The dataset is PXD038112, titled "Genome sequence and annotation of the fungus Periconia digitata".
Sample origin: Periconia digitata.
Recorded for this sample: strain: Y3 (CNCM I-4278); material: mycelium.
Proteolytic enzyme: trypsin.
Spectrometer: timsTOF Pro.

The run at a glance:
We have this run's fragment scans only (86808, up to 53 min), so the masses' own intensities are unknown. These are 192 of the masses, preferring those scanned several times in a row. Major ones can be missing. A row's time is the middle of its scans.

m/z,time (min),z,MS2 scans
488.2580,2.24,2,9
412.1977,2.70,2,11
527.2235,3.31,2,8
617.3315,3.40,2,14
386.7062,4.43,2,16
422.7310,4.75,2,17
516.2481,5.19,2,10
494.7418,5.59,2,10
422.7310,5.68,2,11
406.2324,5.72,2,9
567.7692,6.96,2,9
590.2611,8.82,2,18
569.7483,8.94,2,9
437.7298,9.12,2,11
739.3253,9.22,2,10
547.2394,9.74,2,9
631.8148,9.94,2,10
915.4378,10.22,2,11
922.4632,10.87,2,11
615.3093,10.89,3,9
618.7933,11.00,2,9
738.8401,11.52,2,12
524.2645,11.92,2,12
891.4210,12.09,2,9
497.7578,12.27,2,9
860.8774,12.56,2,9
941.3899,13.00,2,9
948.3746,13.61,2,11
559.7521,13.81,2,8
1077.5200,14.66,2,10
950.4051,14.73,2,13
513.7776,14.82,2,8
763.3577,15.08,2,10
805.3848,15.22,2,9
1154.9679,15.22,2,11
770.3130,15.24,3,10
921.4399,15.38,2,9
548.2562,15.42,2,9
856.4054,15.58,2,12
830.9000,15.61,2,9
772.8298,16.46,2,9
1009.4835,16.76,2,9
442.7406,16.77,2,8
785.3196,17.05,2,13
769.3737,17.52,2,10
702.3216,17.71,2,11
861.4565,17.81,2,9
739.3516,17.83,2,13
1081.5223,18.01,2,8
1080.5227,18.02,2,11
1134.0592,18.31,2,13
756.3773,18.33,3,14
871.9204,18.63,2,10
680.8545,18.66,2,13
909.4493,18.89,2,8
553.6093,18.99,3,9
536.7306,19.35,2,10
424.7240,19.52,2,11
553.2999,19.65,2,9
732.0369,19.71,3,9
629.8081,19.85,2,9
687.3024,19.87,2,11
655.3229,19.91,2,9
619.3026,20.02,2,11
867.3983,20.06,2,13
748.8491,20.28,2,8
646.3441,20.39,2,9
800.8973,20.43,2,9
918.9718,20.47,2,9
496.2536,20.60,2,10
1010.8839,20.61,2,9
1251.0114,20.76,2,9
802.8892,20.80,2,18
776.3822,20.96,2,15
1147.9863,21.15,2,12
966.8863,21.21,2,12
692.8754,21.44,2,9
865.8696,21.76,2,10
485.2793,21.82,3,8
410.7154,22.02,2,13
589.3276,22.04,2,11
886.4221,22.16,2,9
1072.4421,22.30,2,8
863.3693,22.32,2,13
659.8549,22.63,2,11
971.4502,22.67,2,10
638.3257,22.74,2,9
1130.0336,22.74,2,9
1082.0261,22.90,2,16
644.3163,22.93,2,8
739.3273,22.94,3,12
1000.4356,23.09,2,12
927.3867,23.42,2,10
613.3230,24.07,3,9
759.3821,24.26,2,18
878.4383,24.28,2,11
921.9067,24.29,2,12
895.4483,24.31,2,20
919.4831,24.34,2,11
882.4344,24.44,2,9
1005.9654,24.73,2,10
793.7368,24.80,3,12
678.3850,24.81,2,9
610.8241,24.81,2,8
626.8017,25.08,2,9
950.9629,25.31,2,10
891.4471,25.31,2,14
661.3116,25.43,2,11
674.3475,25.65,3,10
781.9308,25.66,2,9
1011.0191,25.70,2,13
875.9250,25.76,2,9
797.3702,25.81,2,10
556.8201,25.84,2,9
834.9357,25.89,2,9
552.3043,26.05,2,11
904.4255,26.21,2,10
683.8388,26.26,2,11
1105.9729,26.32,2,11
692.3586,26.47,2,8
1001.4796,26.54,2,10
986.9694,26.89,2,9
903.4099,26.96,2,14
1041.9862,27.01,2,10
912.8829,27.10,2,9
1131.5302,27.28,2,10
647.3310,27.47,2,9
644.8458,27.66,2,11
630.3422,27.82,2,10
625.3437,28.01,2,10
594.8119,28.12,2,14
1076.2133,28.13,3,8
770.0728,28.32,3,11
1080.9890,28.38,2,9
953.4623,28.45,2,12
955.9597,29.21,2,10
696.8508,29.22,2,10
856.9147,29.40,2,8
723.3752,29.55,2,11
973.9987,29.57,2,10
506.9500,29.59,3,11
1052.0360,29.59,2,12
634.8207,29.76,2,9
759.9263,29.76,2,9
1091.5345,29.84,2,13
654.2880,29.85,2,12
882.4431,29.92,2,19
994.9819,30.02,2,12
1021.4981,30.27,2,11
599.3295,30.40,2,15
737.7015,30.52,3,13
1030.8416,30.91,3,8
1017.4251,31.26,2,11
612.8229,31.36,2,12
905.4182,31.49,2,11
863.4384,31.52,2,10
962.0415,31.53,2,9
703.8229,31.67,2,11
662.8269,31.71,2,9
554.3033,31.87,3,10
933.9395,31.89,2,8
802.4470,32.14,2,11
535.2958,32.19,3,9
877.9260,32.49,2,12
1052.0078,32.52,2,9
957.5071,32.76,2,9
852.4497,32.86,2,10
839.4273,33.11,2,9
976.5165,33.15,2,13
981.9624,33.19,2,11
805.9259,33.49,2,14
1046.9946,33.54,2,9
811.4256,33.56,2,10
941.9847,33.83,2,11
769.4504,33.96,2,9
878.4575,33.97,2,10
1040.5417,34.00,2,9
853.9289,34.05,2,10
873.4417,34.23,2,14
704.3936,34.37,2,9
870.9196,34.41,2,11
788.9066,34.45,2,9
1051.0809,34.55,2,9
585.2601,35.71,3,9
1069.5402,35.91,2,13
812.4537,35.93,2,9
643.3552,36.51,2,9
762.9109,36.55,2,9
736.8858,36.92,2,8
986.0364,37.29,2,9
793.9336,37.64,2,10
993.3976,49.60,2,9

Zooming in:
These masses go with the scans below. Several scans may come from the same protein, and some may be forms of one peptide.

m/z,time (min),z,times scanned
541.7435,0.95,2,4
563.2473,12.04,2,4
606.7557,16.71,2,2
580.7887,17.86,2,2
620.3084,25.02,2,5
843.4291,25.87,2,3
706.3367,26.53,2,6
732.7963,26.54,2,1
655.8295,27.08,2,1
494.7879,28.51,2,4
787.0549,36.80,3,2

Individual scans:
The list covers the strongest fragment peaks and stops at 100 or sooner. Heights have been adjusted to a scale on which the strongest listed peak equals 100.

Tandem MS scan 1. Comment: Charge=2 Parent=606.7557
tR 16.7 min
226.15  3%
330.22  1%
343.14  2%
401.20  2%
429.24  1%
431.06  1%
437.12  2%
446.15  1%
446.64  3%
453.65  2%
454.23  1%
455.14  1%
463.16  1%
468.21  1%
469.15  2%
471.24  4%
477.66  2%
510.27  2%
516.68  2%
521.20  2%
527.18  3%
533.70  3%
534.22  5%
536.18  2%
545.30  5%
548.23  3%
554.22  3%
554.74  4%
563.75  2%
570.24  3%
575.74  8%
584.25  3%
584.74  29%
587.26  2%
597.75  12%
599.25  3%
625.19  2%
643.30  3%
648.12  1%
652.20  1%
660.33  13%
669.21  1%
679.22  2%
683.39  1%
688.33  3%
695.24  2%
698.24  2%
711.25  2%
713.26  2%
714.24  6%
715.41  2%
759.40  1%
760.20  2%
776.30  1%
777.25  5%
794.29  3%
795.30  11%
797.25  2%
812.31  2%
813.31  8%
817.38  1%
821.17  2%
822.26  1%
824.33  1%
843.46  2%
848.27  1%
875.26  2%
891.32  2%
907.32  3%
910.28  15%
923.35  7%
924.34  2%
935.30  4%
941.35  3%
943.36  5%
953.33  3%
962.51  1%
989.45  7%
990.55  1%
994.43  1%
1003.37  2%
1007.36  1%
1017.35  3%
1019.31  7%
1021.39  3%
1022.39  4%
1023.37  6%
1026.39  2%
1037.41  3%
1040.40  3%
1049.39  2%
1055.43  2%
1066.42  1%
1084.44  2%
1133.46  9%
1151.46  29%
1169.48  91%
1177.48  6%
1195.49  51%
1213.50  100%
Peak assignments: 597.75 (parent-H2O²⁺); 795.30 (y7-NH3); 923.35 (y8-H2O); 545.30 (y5); 935.30 (b9-H2O); 1037.41 (y9-NH3); 953.33 (b9); 941.35 (y8); 794.29 (y7-H2O); 713.26 (y6); 695.24 (y6-H2O); 1049.39 (b10-NH3); 812.31 (y7); 401.20 (b4); 924.34 (y8-NH3); 1066.42 (b10); 822.26 (b8-NH3)
Top candidate: GTIEVDGNNLK plus an iron(III) ion in place of three protons (+52.911 Da), site not determined
Match probability: 0.40
From: Glyceraldehyde-3-phosphate dehydrogenase (PDIGIT_LOCUS4176, A0A9W4U990), if the peptide is right

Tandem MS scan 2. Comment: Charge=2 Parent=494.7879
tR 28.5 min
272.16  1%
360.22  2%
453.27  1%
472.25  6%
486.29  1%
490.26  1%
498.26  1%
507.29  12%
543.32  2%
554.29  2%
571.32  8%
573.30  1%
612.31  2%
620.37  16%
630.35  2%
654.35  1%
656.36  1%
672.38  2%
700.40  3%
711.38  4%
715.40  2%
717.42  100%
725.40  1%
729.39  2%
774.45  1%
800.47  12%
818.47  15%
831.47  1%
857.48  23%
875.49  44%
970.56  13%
Peak assignments: 717.42 (y6); 875.49 (y8); 857.48 (y8-H2O); 620.37 (y5); 818.47 (y7); 507.29 (y4); 571.32 (internal PLFNV); 472.25 (internal PLFN); 700.40 (y6-NH3); 360.22 (y3); 272.16 (b3); 725.40 (b7-H2O); 490.26 (y4-NH3)
Top candidate: IGTPLFNVK
Match probability: 0.99
From: Elongation factor 2 (PDIGIT_LOCUS278, A0A9W4XJB9)

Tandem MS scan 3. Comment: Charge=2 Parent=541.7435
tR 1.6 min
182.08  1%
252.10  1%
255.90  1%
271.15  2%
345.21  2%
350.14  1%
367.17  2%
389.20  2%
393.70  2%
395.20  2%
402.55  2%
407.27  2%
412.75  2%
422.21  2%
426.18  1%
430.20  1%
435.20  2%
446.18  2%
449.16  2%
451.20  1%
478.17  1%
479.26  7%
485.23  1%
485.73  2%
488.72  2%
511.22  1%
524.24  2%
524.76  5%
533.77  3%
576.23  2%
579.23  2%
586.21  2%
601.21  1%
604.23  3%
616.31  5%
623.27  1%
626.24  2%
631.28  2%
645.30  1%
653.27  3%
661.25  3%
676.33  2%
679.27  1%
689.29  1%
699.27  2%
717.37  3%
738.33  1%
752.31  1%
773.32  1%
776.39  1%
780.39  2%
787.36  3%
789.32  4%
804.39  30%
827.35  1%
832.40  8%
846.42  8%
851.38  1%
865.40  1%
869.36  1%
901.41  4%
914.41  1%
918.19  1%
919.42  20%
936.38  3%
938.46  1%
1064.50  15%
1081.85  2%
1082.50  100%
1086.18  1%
Peak assignments: 804.39 (y7); 919.42 (y8); 479.26 (y4); 616.31 (y5); 789.32 (b7); 901.41 (y8-H2O); 936.38 (b8); 787.36 (y7-NH3); 661.25 (b6); 604.23 (b5); 717.37 (y6); 449.16 (b4-H2O); 576.23 (a5); 586.21 (b5-H2O); 393.70 (y7-H2O²⁺); 451.20 (y8-H2O²⁺)
Top candidate: YDSTHGQFK
Match probability: 0.99
From: Glyceraldehyde-3-phosphate dehydrogenase (PDIGIT_LOCUS4176, A0A9W4U990)

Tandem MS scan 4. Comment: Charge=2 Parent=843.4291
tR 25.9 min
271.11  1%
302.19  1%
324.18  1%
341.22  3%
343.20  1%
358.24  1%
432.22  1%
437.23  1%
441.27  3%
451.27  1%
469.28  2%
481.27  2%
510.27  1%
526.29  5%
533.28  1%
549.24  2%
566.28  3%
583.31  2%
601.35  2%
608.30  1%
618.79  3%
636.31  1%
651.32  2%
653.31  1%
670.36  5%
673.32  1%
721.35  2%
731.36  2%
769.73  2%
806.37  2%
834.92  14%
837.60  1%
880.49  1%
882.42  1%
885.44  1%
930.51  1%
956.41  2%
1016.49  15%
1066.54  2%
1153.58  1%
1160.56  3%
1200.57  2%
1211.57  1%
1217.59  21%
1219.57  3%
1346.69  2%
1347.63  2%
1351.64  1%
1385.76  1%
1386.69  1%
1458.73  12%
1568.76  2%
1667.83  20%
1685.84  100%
Peak assignments: 1685.84 (parent); 1217.59 (y13); 1016.49 (y10); 834.92 (parent-NH3²⁺); 1458.73 (y15); 670.36 (b7); 526.29 (b5); 1160.56 (y12); 341.22 (b3); 566.28 (b6-NH3); 469.28 (b4); 806.37 (y8); 1066.54 (b11); 1200.57 (y13-NH3); 583.31 (b6); 721.35 (y15-NH3²⁺); 451.27 (b4-H2O); 1153.58 (b12); 880.49 (b9); 533.28 (y5); 673.32 (y14²⁺); 432.22 (y4)
Top candidate: QVLQGGSPLDASTMPGK
Match probability: 0.99
From: Elongation factor 2 (PDIGIT_LOCUS278, A0A9W4XJB9)

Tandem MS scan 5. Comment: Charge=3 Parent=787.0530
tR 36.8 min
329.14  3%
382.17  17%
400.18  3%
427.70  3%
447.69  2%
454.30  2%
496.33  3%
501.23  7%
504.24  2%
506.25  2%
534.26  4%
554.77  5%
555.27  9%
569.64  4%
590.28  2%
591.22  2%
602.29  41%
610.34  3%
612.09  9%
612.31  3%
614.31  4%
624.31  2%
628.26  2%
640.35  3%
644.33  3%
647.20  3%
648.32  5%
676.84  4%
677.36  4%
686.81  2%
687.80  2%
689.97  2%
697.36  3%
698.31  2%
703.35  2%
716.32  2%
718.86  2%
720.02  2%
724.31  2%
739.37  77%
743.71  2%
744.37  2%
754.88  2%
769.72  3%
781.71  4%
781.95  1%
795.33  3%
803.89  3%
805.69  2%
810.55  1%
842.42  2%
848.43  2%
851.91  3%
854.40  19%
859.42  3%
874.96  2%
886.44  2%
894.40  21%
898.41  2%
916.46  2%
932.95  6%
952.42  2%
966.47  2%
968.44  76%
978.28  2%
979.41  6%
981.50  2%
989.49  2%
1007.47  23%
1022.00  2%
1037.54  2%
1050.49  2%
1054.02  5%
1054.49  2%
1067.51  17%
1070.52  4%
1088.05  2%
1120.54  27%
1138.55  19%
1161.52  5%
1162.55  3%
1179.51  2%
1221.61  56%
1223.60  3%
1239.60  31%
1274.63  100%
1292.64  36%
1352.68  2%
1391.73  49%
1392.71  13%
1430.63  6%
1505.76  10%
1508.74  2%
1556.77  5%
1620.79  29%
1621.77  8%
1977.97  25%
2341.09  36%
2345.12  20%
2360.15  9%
Peak assignments: 1274.63 (b12-H2O); 739.37 (y6); 968.44 (y8); 1221.61 (b11); 1391.73 (b13); 602.29 (b11-H2O²⁺); 1292.64 (b12); 1239.60 (y11); 1620.79 (b15); 1120.54 (b10); 1977.97 (b18); 1007.47 (b9); 894.40 (b8); 854.40 (y7); 1138.55 (y10); 1067.51 (y9); 382.17 (y3); 1505.76 (b14); 932.95 (b17²⁺); 1054.02 (b19²⁺); 676.84 (y12²⁺); 534.26 (y9²⁺); 859.42 (b16²⁺); 795.33 (b7); 427.70 (y7²⁺); 329.14 (internal VND); 1050.49 (y9-NH3); 744.37 (b14-H2O²⁺); 504.24 (b9²⁺); 447.69 (b8²⁺); 624.31 (y5-H2O); 1022.00 (y18-H2O²⁺); 1352.68 (y12); 966.47 (y17²⁺); 989.49 (b18²⁺)
Top candidate: NAIEHDDVLITAVNDPFIEPH
Match probability: 0.99
From: Glyceraldehyde-3-phosphate dehydrogenase (PDIGIT_LOCUS4176, A0A9W4U990)

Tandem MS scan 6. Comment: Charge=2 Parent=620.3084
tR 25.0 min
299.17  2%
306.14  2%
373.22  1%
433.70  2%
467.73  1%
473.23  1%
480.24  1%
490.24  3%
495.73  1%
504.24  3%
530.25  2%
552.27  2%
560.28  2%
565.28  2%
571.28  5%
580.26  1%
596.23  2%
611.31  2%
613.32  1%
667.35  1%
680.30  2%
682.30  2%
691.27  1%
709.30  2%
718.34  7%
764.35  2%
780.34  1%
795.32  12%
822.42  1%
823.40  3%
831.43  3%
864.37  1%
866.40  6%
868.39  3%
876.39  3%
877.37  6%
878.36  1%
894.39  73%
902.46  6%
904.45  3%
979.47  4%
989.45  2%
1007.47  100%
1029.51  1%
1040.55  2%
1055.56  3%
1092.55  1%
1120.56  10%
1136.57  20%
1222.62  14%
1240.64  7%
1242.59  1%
Relative to scan 5, this peptide measures about 1119.53 Da lighter. The peaks in common include scan 5's b7, b8, b9, b9²⁺ and b10.
Peak assignments: 1007.47 (b9); 894.39 (b8); 795.32 (b7); 1120.56 (b10); 877.37 (b8-NH3); 866.40 (a8); 979.47 (a9); 504.24 (b9²⁺); 876.39 (b8-H2O); 680.30 (b6); 989.45 (b9-H2O); 611.31 (parent-H2O²⁺); 565.28 (b5); 299.17 (b3); 552.27 (b10-NH3²⁺); 495.73 (b9-NH3²⁺)
Top candidate: NAIEHDDVLIT
Match probability: 0.99
From: Glyceraldehyde-3-phosphate dehydrogenase (PDIGIT_LOCUS4176, A0A9W4U990)

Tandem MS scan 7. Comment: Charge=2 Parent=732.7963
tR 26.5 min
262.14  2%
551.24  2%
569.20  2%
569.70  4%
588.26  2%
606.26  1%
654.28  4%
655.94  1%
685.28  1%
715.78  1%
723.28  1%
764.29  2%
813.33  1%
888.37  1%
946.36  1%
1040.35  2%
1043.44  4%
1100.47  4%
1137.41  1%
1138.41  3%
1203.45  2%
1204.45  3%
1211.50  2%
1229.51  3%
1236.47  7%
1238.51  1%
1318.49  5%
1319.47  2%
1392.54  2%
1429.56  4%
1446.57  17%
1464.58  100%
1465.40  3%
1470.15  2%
Peak assignments: 1464.58 (parent); 1236.47 (y10); 1318.49 (b11); 1204.45 (b10 M+1); 1203.45 (b10); 569.20 (y9²⁺); 1040.35 (y8); 262.14 (y2); 588.26 (y4); 685.28 (y5-NH3); 1137.41 (y9)
Top candidate: VEVPGVENYYDK + an iron(III) ion in place of three protons (+52.911 Da) (site open)
Match probability: 0.40
From: Elongation factor 2 (PDIGIT_LOCUS278, A0A9W4XJB9), if the peptide is right

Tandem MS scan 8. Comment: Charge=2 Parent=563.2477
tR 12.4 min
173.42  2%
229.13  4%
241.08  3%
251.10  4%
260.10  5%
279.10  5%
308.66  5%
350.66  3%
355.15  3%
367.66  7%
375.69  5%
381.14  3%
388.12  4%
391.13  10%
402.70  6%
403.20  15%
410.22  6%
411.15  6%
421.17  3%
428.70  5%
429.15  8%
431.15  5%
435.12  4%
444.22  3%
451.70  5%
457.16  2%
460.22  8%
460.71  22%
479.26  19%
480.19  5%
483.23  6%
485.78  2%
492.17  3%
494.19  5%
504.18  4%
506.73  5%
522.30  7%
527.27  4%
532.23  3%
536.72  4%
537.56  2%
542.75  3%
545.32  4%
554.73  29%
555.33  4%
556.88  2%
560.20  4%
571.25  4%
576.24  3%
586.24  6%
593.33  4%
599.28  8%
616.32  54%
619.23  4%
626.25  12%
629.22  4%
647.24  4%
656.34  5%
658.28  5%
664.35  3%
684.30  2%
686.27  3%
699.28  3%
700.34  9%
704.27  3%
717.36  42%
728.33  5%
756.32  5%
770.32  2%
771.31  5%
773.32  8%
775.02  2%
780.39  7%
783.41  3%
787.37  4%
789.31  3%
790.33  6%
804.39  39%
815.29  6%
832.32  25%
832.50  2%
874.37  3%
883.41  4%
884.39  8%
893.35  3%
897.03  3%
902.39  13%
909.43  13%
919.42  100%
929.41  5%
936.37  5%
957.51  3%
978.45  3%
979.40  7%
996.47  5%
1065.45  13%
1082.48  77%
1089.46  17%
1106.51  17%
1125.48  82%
Relative to scan 3, the neutral mass is about 43.01 Da heavier. Shared peaks include that scan's y4, y5, y6, y7 and y8. Moved by the same mass: that scan's b5 to 647.24, b6 to 704.27, b7 to 832.32, b8 to 979.40.
Peak assignments: 919.42 (y8); 1125.48 (parent); 616.32 (y5); 717.36 (y6); 804.39 (y7); 554.73 (parent-NH3²⁺); 832.32 (b7); 479.26 (y4); 902.39 (y8-NH3); 391.13 (b3-H2O); 700.34 (y6-NH3); 599.28 (y5-NH3); 460.22 (y8²⁺); 979.40 (b8); 402.70 (y7²⁺); 815.29 (b7-NH3); 308.66 (y5²⁺); 451.70 (y8-NH3²⁺); 629.22 (b5-H2O); 647.24 (b5); 787.37 (y7-NH3); 492.17 (b4-H2O); 704.27 (b6); 381.14 (a3)
Top candidate: (carb)-YDSTHGQFK
Match probability: 0.85
From: Glyceraldehyde-3-phosphate dehydrogenase (PDIGIT_LOCUS4176, A0A9W4U990)

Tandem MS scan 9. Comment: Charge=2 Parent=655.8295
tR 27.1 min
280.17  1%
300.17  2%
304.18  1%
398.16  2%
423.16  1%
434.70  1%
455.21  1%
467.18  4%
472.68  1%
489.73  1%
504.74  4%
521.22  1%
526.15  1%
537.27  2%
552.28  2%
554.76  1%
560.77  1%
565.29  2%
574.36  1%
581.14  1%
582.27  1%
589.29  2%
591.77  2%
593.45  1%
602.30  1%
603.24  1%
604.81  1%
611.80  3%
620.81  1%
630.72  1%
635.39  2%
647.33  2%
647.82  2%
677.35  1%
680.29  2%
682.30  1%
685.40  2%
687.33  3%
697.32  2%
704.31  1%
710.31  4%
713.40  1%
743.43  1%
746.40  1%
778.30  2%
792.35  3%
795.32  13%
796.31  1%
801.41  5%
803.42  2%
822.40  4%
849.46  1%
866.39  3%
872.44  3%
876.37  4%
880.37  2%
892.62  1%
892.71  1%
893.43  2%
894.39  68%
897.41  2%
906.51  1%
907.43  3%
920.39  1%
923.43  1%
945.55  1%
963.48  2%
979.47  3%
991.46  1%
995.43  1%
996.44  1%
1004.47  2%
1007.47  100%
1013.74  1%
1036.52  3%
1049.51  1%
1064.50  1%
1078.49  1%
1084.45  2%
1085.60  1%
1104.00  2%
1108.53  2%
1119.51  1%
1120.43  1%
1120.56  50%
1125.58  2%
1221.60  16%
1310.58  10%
Relative to scan 6, the neutral mass is about 71.04 Da heavier. Recurring here: that scan's b6, b7, b8, b9 and b10.
Peak assignments: 1007.47 (b9); 894.39 (b8); 1120.56 (b10); 1221.60 (b11); 795.32 (b7); 467.18 (internal HDDV); 876.37 (b8-H2O); 979.47 (a9); 866.39 (a8); 1125.58 (y10); 552.28 (b10-NH3²⁺); 778.30 (b7-NH3); 398.16 (b7²⁺); 680.29 (b6); 304.18 (y3); 560.77 (b10²⁺); 602.30 (b11-H2O²⁺); 746.40 (y7)
Top candidate: NAIEHDDVLITA
Match probability: 0.99
From: Glyceraldehyde-3-phosphate dehydrogenase (PDIGIT_LOCUS4176, A0A9W4U990)

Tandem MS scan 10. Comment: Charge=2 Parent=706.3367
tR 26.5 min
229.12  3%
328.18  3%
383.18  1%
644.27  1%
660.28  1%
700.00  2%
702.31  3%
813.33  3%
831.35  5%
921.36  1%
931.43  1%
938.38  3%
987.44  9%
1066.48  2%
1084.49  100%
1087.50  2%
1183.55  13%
Peak assignments: 1084.49 (y9); 1183.55 (y10); 987.44 (y8); 831.35 (y6); 328.18 (b3); 229.12 (b2); 702.31 (y5); 813.33 (y6-H2O); 1066.48 (y9-H2O)
Top candidate: VEVPGVENYYDK
Match probability: 0.90
From: Elongation factor 2 (PDIGIT_LOCUS278, A0A9W4XJB9)

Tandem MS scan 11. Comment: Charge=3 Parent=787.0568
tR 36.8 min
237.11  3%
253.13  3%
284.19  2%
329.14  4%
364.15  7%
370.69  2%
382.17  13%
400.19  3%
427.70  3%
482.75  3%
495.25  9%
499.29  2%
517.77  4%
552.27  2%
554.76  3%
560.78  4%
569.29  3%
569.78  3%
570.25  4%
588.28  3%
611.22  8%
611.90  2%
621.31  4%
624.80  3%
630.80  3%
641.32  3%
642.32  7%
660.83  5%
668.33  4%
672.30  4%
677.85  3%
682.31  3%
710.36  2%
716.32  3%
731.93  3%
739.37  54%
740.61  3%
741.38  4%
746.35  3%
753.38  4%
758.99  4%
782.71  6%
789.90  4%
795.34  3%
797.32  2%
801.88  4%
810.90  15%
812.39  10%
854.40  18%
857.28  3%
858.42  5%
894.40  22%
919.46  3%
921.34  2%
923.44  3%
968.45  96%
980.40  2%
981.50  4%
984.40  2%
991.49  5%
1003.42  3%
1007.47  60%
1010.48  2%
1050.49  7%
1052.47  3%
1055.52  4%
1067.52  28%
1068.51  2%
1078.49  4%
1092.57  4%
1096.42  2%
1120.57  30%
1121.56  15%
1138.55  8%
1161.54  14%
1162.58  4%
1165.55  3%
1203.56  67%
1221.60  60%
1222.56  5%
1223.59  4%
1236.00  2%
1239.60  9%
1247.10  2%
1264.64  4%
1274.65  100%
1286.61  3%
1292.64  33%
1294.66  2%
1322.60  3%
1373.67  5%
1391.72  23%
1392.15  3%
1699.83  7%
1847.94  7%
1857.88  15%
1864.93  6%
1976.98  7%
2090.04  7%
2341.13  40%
The same precursor as scan 5 and at about the same time. Recurring here: scan 5's y3, y6, y7, y7²⁺, y8, y9, y10 and y11.
Peak assignments: 1274.65 (b12-H2O); 968.45 (y8); 1007.47 (b9); 1221.60 (b11); 739.37 (y6); 1292.64 (b12); 1120.57 (b10); 1067.52 (y9); 1391.72 (b13); 894.40 (b8); 854.40 (y7); 810.90 (b15²⁺); 382.17 (y3); 495.25 (y4); 1239.60 (y11); 1138.55 (y10); 1050.49 (y9-NH3); 2090.04 (b19-NH3); 642.32 (y5); 1699.83 (b16-H2O); 1864.93 (b17); 1222.56 (y11-NH3); 668.33 (y12-NH3²⁺); 560.78 (b10²⁺); 801.88 (b15-H2O²⁺); 753.38 (b14²⁺); 795.34 (b7); 253.13 (y2); 569.78 (y10²⁺); 427.70 (y7²⁺); 552.27 (b10-NH3²⁺)
Top candidate: NAIEHDDVLITAVNDPFIEPH
Match probability: 0.99
From: Glyceraldehyde-3-phosphate dehydrogenase (PDIGIT_LOCUS4176, A0A9W4U990)

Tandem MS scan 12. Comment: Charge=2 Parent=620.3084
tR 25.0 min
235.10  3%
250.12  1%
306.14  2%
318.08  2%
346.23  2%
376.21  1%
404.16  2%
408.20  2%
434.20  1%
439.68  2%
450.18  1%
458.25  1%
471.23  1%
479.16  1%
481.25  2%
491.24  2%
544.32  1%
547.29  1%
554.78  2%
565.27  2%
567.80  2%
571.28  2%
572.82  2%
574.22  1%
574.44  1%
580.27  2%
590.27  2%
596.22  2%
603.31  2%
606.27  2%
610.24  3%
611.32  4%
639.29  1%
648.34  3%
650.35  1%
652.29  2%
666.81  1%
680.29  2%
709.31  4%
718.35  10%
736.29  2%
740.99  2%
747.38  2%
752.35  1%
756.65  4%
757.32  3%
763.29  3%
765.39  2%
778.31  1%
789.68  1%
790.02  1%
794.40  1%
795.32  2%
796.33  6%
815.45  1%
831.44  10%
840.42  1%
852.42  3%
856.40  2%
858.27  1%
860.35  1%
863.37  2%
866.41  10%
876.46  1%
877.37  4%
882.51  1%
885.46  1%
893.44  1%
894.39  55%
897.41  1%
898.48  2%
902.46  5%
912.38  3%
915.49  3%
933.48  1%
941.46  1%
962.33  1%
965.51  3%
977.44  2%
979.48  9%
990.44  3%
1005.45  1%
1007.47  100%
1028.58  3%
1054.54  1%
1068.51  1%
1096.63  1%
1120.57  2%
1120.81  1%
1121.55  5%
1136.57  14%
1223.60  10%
The same precursor as scan 6 and at about the same time. Shared peaks include that scan's b5, b6, b7, b8, b9 and b10.
Peak assignments: 1007.47 (b9); 894.39 (b8); 979.48 (a9); 877.37 (b8-NH3); 611.32 (parent-H2O²⁺); 990.44 (b9-NH3); 346.23 (y3); 680.29 (b6); 1120.57 (b10); 565.27 (b5); 795.32 (b7); 941.46 (y8); 1054.54 (y9); 778.31 (b7-NH3); 471.23 (y8²⁺); 794.40 (y7-H2O)
Top candidate: NAIEHDDVLIT
Match probability: 0.99
From: Glyceraldehyde-3-phosphate dehydrogenase (PDIGIT_LOCUS4176, A0A9W4U990)

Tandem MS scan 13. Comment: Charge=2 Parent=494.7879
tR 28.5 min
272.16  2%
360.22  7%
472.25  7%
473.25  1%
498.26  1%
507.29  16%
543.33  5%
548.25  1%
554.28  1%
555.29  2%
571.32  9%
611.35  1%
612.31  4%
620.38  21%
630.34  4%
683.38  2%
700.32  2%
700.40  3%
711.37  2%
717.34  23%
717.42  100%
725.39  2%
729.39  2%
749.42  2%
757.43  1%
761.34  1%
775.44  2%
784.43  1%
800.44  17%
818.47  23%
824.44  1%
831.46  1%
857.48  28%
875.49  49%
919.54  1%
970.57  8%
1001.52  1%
Same precursor as scan 2 and at about the same time. Recurring here: scan 2's b3, y3, y4, y5, y6, y7 and y8.
Peak assignments: 717.42 (y6); 875.49 (y8); 857.48 (y8-H2O); 818.47 (y7); 620.38 (y5); 507.29 (y4); 571.32 (internal PLFNV); 472.25 (internal PLFN); 360.22 (y3); 700.40 (y6-NH3); 725.39 (b7-H2O); 272.16 (b3); 611.35 (b6-H2O)
Top candidate: IGTPLFNVK
Match probability: 0.99
From: Elongation factor 2 (PDIGIT_LOCUS278, A0A9W4XJB9)

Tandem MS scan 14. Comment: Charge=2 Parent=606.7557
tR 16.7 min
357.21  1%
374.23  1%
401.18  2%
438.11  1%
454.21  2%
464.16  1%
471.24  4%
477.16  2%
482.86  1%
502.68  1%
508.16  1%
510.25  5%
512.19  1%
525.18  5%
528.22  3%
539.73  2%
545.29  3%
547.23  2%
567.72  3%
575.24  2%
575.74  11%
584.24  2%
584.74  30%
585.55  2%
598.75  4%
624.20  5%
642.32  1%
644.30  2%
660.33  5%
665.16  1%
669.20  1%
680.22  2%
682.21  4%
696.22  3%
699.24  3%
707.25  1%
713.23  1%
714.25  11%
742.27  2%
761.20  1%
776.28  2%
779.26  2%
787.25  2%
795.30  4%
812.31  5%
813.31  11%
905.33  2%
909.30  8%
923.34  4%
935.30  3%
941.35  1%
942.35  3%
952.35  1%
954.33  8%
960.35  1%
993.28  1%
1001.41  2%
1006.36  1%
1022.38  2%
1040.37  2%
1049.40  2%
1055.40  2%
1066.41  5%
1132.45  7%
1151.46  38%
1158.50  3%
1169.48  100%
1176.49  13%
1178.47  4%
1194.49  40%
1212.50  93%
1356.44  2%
Peak assignments: 1212.50 (parent); 812.31 (y7); 1066.41 (b10); 795.30 (y7-NH3); 923.34 (y8-H2O); 696.22 (y6-NH3); 545.29 (y5); 935.30 (b9-H2O); 374.23 (y3); 713.23 (y6); 357.21 (y3-NH3); 941.35 (y8)
Top candidate: GTIEVDGNNLK with an iron(III) ion in place of three protons (+52.911 Da); the site is not settled
Match probability: 0.40
From: Glyceraldehyde-3-phosphate dehydrogenase (PDIGIT_LOCUS4176, A0A9W4U990), if the peptide is right

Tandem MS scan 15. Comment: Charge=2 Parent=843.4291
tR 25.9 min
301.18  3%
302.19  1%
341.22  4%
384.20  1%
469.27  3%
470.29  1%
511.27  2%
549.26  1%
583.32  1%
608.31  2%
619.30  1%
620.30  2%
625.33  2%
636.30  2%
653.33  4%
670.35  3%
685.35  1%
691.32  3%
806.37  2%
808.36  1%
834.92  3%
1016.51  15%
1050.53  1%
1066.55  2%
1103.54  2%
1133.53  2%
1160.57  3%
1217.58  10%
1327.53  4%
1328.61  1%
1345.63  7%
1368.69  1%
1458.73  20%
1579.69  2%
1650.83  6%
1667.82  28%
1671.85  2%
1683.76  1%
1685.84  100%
Same precursor as scan 4 and at about the same time. The peaks in common include that scan's b6, b7, b11, y8, y10, y12, y13 and y15.
Peak assignments: 1685.84 (parent); 1458.73 (y15); 1016.51 (y10); 1217.58 (y13); 1345.63 (y14); 341.22 (b3); 653.33 (b7-NH3); 1160.57 (y12); 469.27 (b4); 834.92 (parent-NH3²⁺); 670.35 (b7); 1103.54 (y11); 620.30 (y6); 806.37 (y8); 1066.55 (b11); 583.32 (b6); 1328.61 (y14-NH3)
Top candidate: QVLQGGSPLDASTMPGK
Match probability: 0.99
From: Elongation factor 2 (PDIGIT_LOCUS278, A0A9W4XJB9)

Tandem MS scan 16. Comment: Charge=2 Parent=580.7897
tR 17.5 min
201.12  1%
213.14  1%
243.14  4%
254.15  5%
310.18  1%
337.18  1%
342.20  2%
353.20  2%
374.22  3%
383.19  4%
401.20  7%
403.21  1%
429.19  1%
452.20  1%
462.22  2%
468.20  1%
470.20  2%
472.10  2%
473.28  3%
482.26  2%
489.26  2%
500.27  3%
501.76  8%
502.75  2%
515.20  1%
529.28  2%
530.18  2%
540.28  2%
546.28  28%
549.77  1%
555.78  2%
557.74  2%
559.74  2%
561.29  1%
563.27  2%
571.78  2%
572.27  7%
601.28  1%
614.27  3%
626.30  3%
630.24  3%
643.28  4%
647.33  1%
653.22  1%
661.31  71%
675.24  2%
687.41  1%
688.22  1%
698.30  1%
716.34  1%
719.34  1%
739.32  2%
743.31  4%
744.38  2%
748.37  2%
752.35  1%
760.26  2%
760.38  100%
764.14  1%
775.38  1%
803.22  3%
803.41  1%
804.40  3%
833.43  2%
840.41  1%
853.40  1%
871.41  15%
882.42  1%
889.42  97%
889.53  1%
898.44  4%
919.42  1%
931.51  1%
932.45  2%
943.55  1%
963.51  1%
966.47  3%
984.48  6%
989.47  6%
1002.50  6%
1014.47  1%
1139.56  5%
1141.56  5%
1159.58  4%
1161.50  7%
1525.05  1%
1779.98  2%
Peak assignments: 760.38 (y7); 889.42 (y8); 661.31 (y6); 546.28 (y5); 871.41 (y8-H2O); 501.76 (y9²⁺); 401.20 (b4); 572.27 (parent-NH3²⁺); 1002.50 (y9); 984.48 (y9-H2O); 254.15 (b3-H2O); 383.19 (b4-H2O); 500.27 (b5); 482.26 (b5-H2O); 342.20 (internal IEV); 571.78 (parent-H2O²⁺); 489.26 (y4); 1014.47 (b10)
Top candidate: GTIEVDGN(deam)NLK
Match probability: 0.60
Also possible: GTIEVDGNN(deam)LK - 0.35
From: Glyceraldehyde-3-phosphate dehydrogenase (PDIGIT_LOCUS4176, A0A9W4U990)

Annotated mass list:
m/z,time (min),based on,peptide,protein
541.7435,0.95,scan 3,YDSTHGQFK,Glyceraldehyde-3-phosphate dehydrogenase (A0A9W4U990)
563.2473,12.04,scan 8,(carb)-YDSTHGQFK,Glyceraldehyde-3-phosphate dehydrogenase (A0A9W4U990)
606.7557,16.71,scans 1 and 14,"GTIEVDGNNLK plus an iron(III) ion in place of three protons (+52.911 Da), site not determined (only a guess)","Glyceraldehyde-3-phosphate dehydrogenase (A0A9W4U990), if the peptide is right"
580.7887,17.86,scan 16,GTIEVDGN(deam)NLK (site uncertain),Glyceraldehyde-3-phosphate dehydrogenase (A0A9W4U990)
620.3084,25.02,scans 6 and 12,NAIEHDDVLIT,Glyceraldehyde-3-phosphate dehydrogenase (A0A9W4U990)
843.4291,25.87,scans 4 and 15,QVLQGGSPLDASTMPGK,Elongation factor 2 (A0A9W4XJB9)
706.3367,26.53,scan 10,VEVPGVENYYDK,Elongation factor 2 (A0A9W4XJB9)
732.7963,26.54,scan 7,"VEVPGVENYYDK, carrying an iron(III) ion in place of three protons (+52.911 Da) at an undetermined site (only a guess)","Elongation factor 2 (A0A9W4XJB9), if the peptide is right"
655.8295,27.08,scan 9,NAIEHDDVLITA,Glyceraldehyde-3-phosphate dehydrogenase (A0A9W4U990)
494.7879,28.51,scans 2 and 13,IGTPLFNVK,Elongation factor 2 (A0A9W4XJB9)
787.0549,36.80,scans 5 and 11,NAIEHDDVLITAVNDPFIEPH,Glyceraldehyde-3-phosphate dehydrogenase (A0A9W4U990)

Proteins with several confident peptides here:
- Scans 2, 4, 10, 13 and 15: 3 peptides of Elongation factor 2 (PDIGIT_LOCUS278, A0A9W4XJB9). These scans cover residues 761-769, 802-818 and 831-842 of its 843 residues. Scan 7 may belong here too.
- Scans 3, 5, 6, 8, 9, 11, 12 and 16: 5 peptides of Glyceraldehyde-3-phosphate dehydrogenase (PDIGIT_LOCUS4176, A0A9W4U990). These scans cover residues 20-40 and 48-67 of its 337 residues. Scans 1 and 14 may belong here too.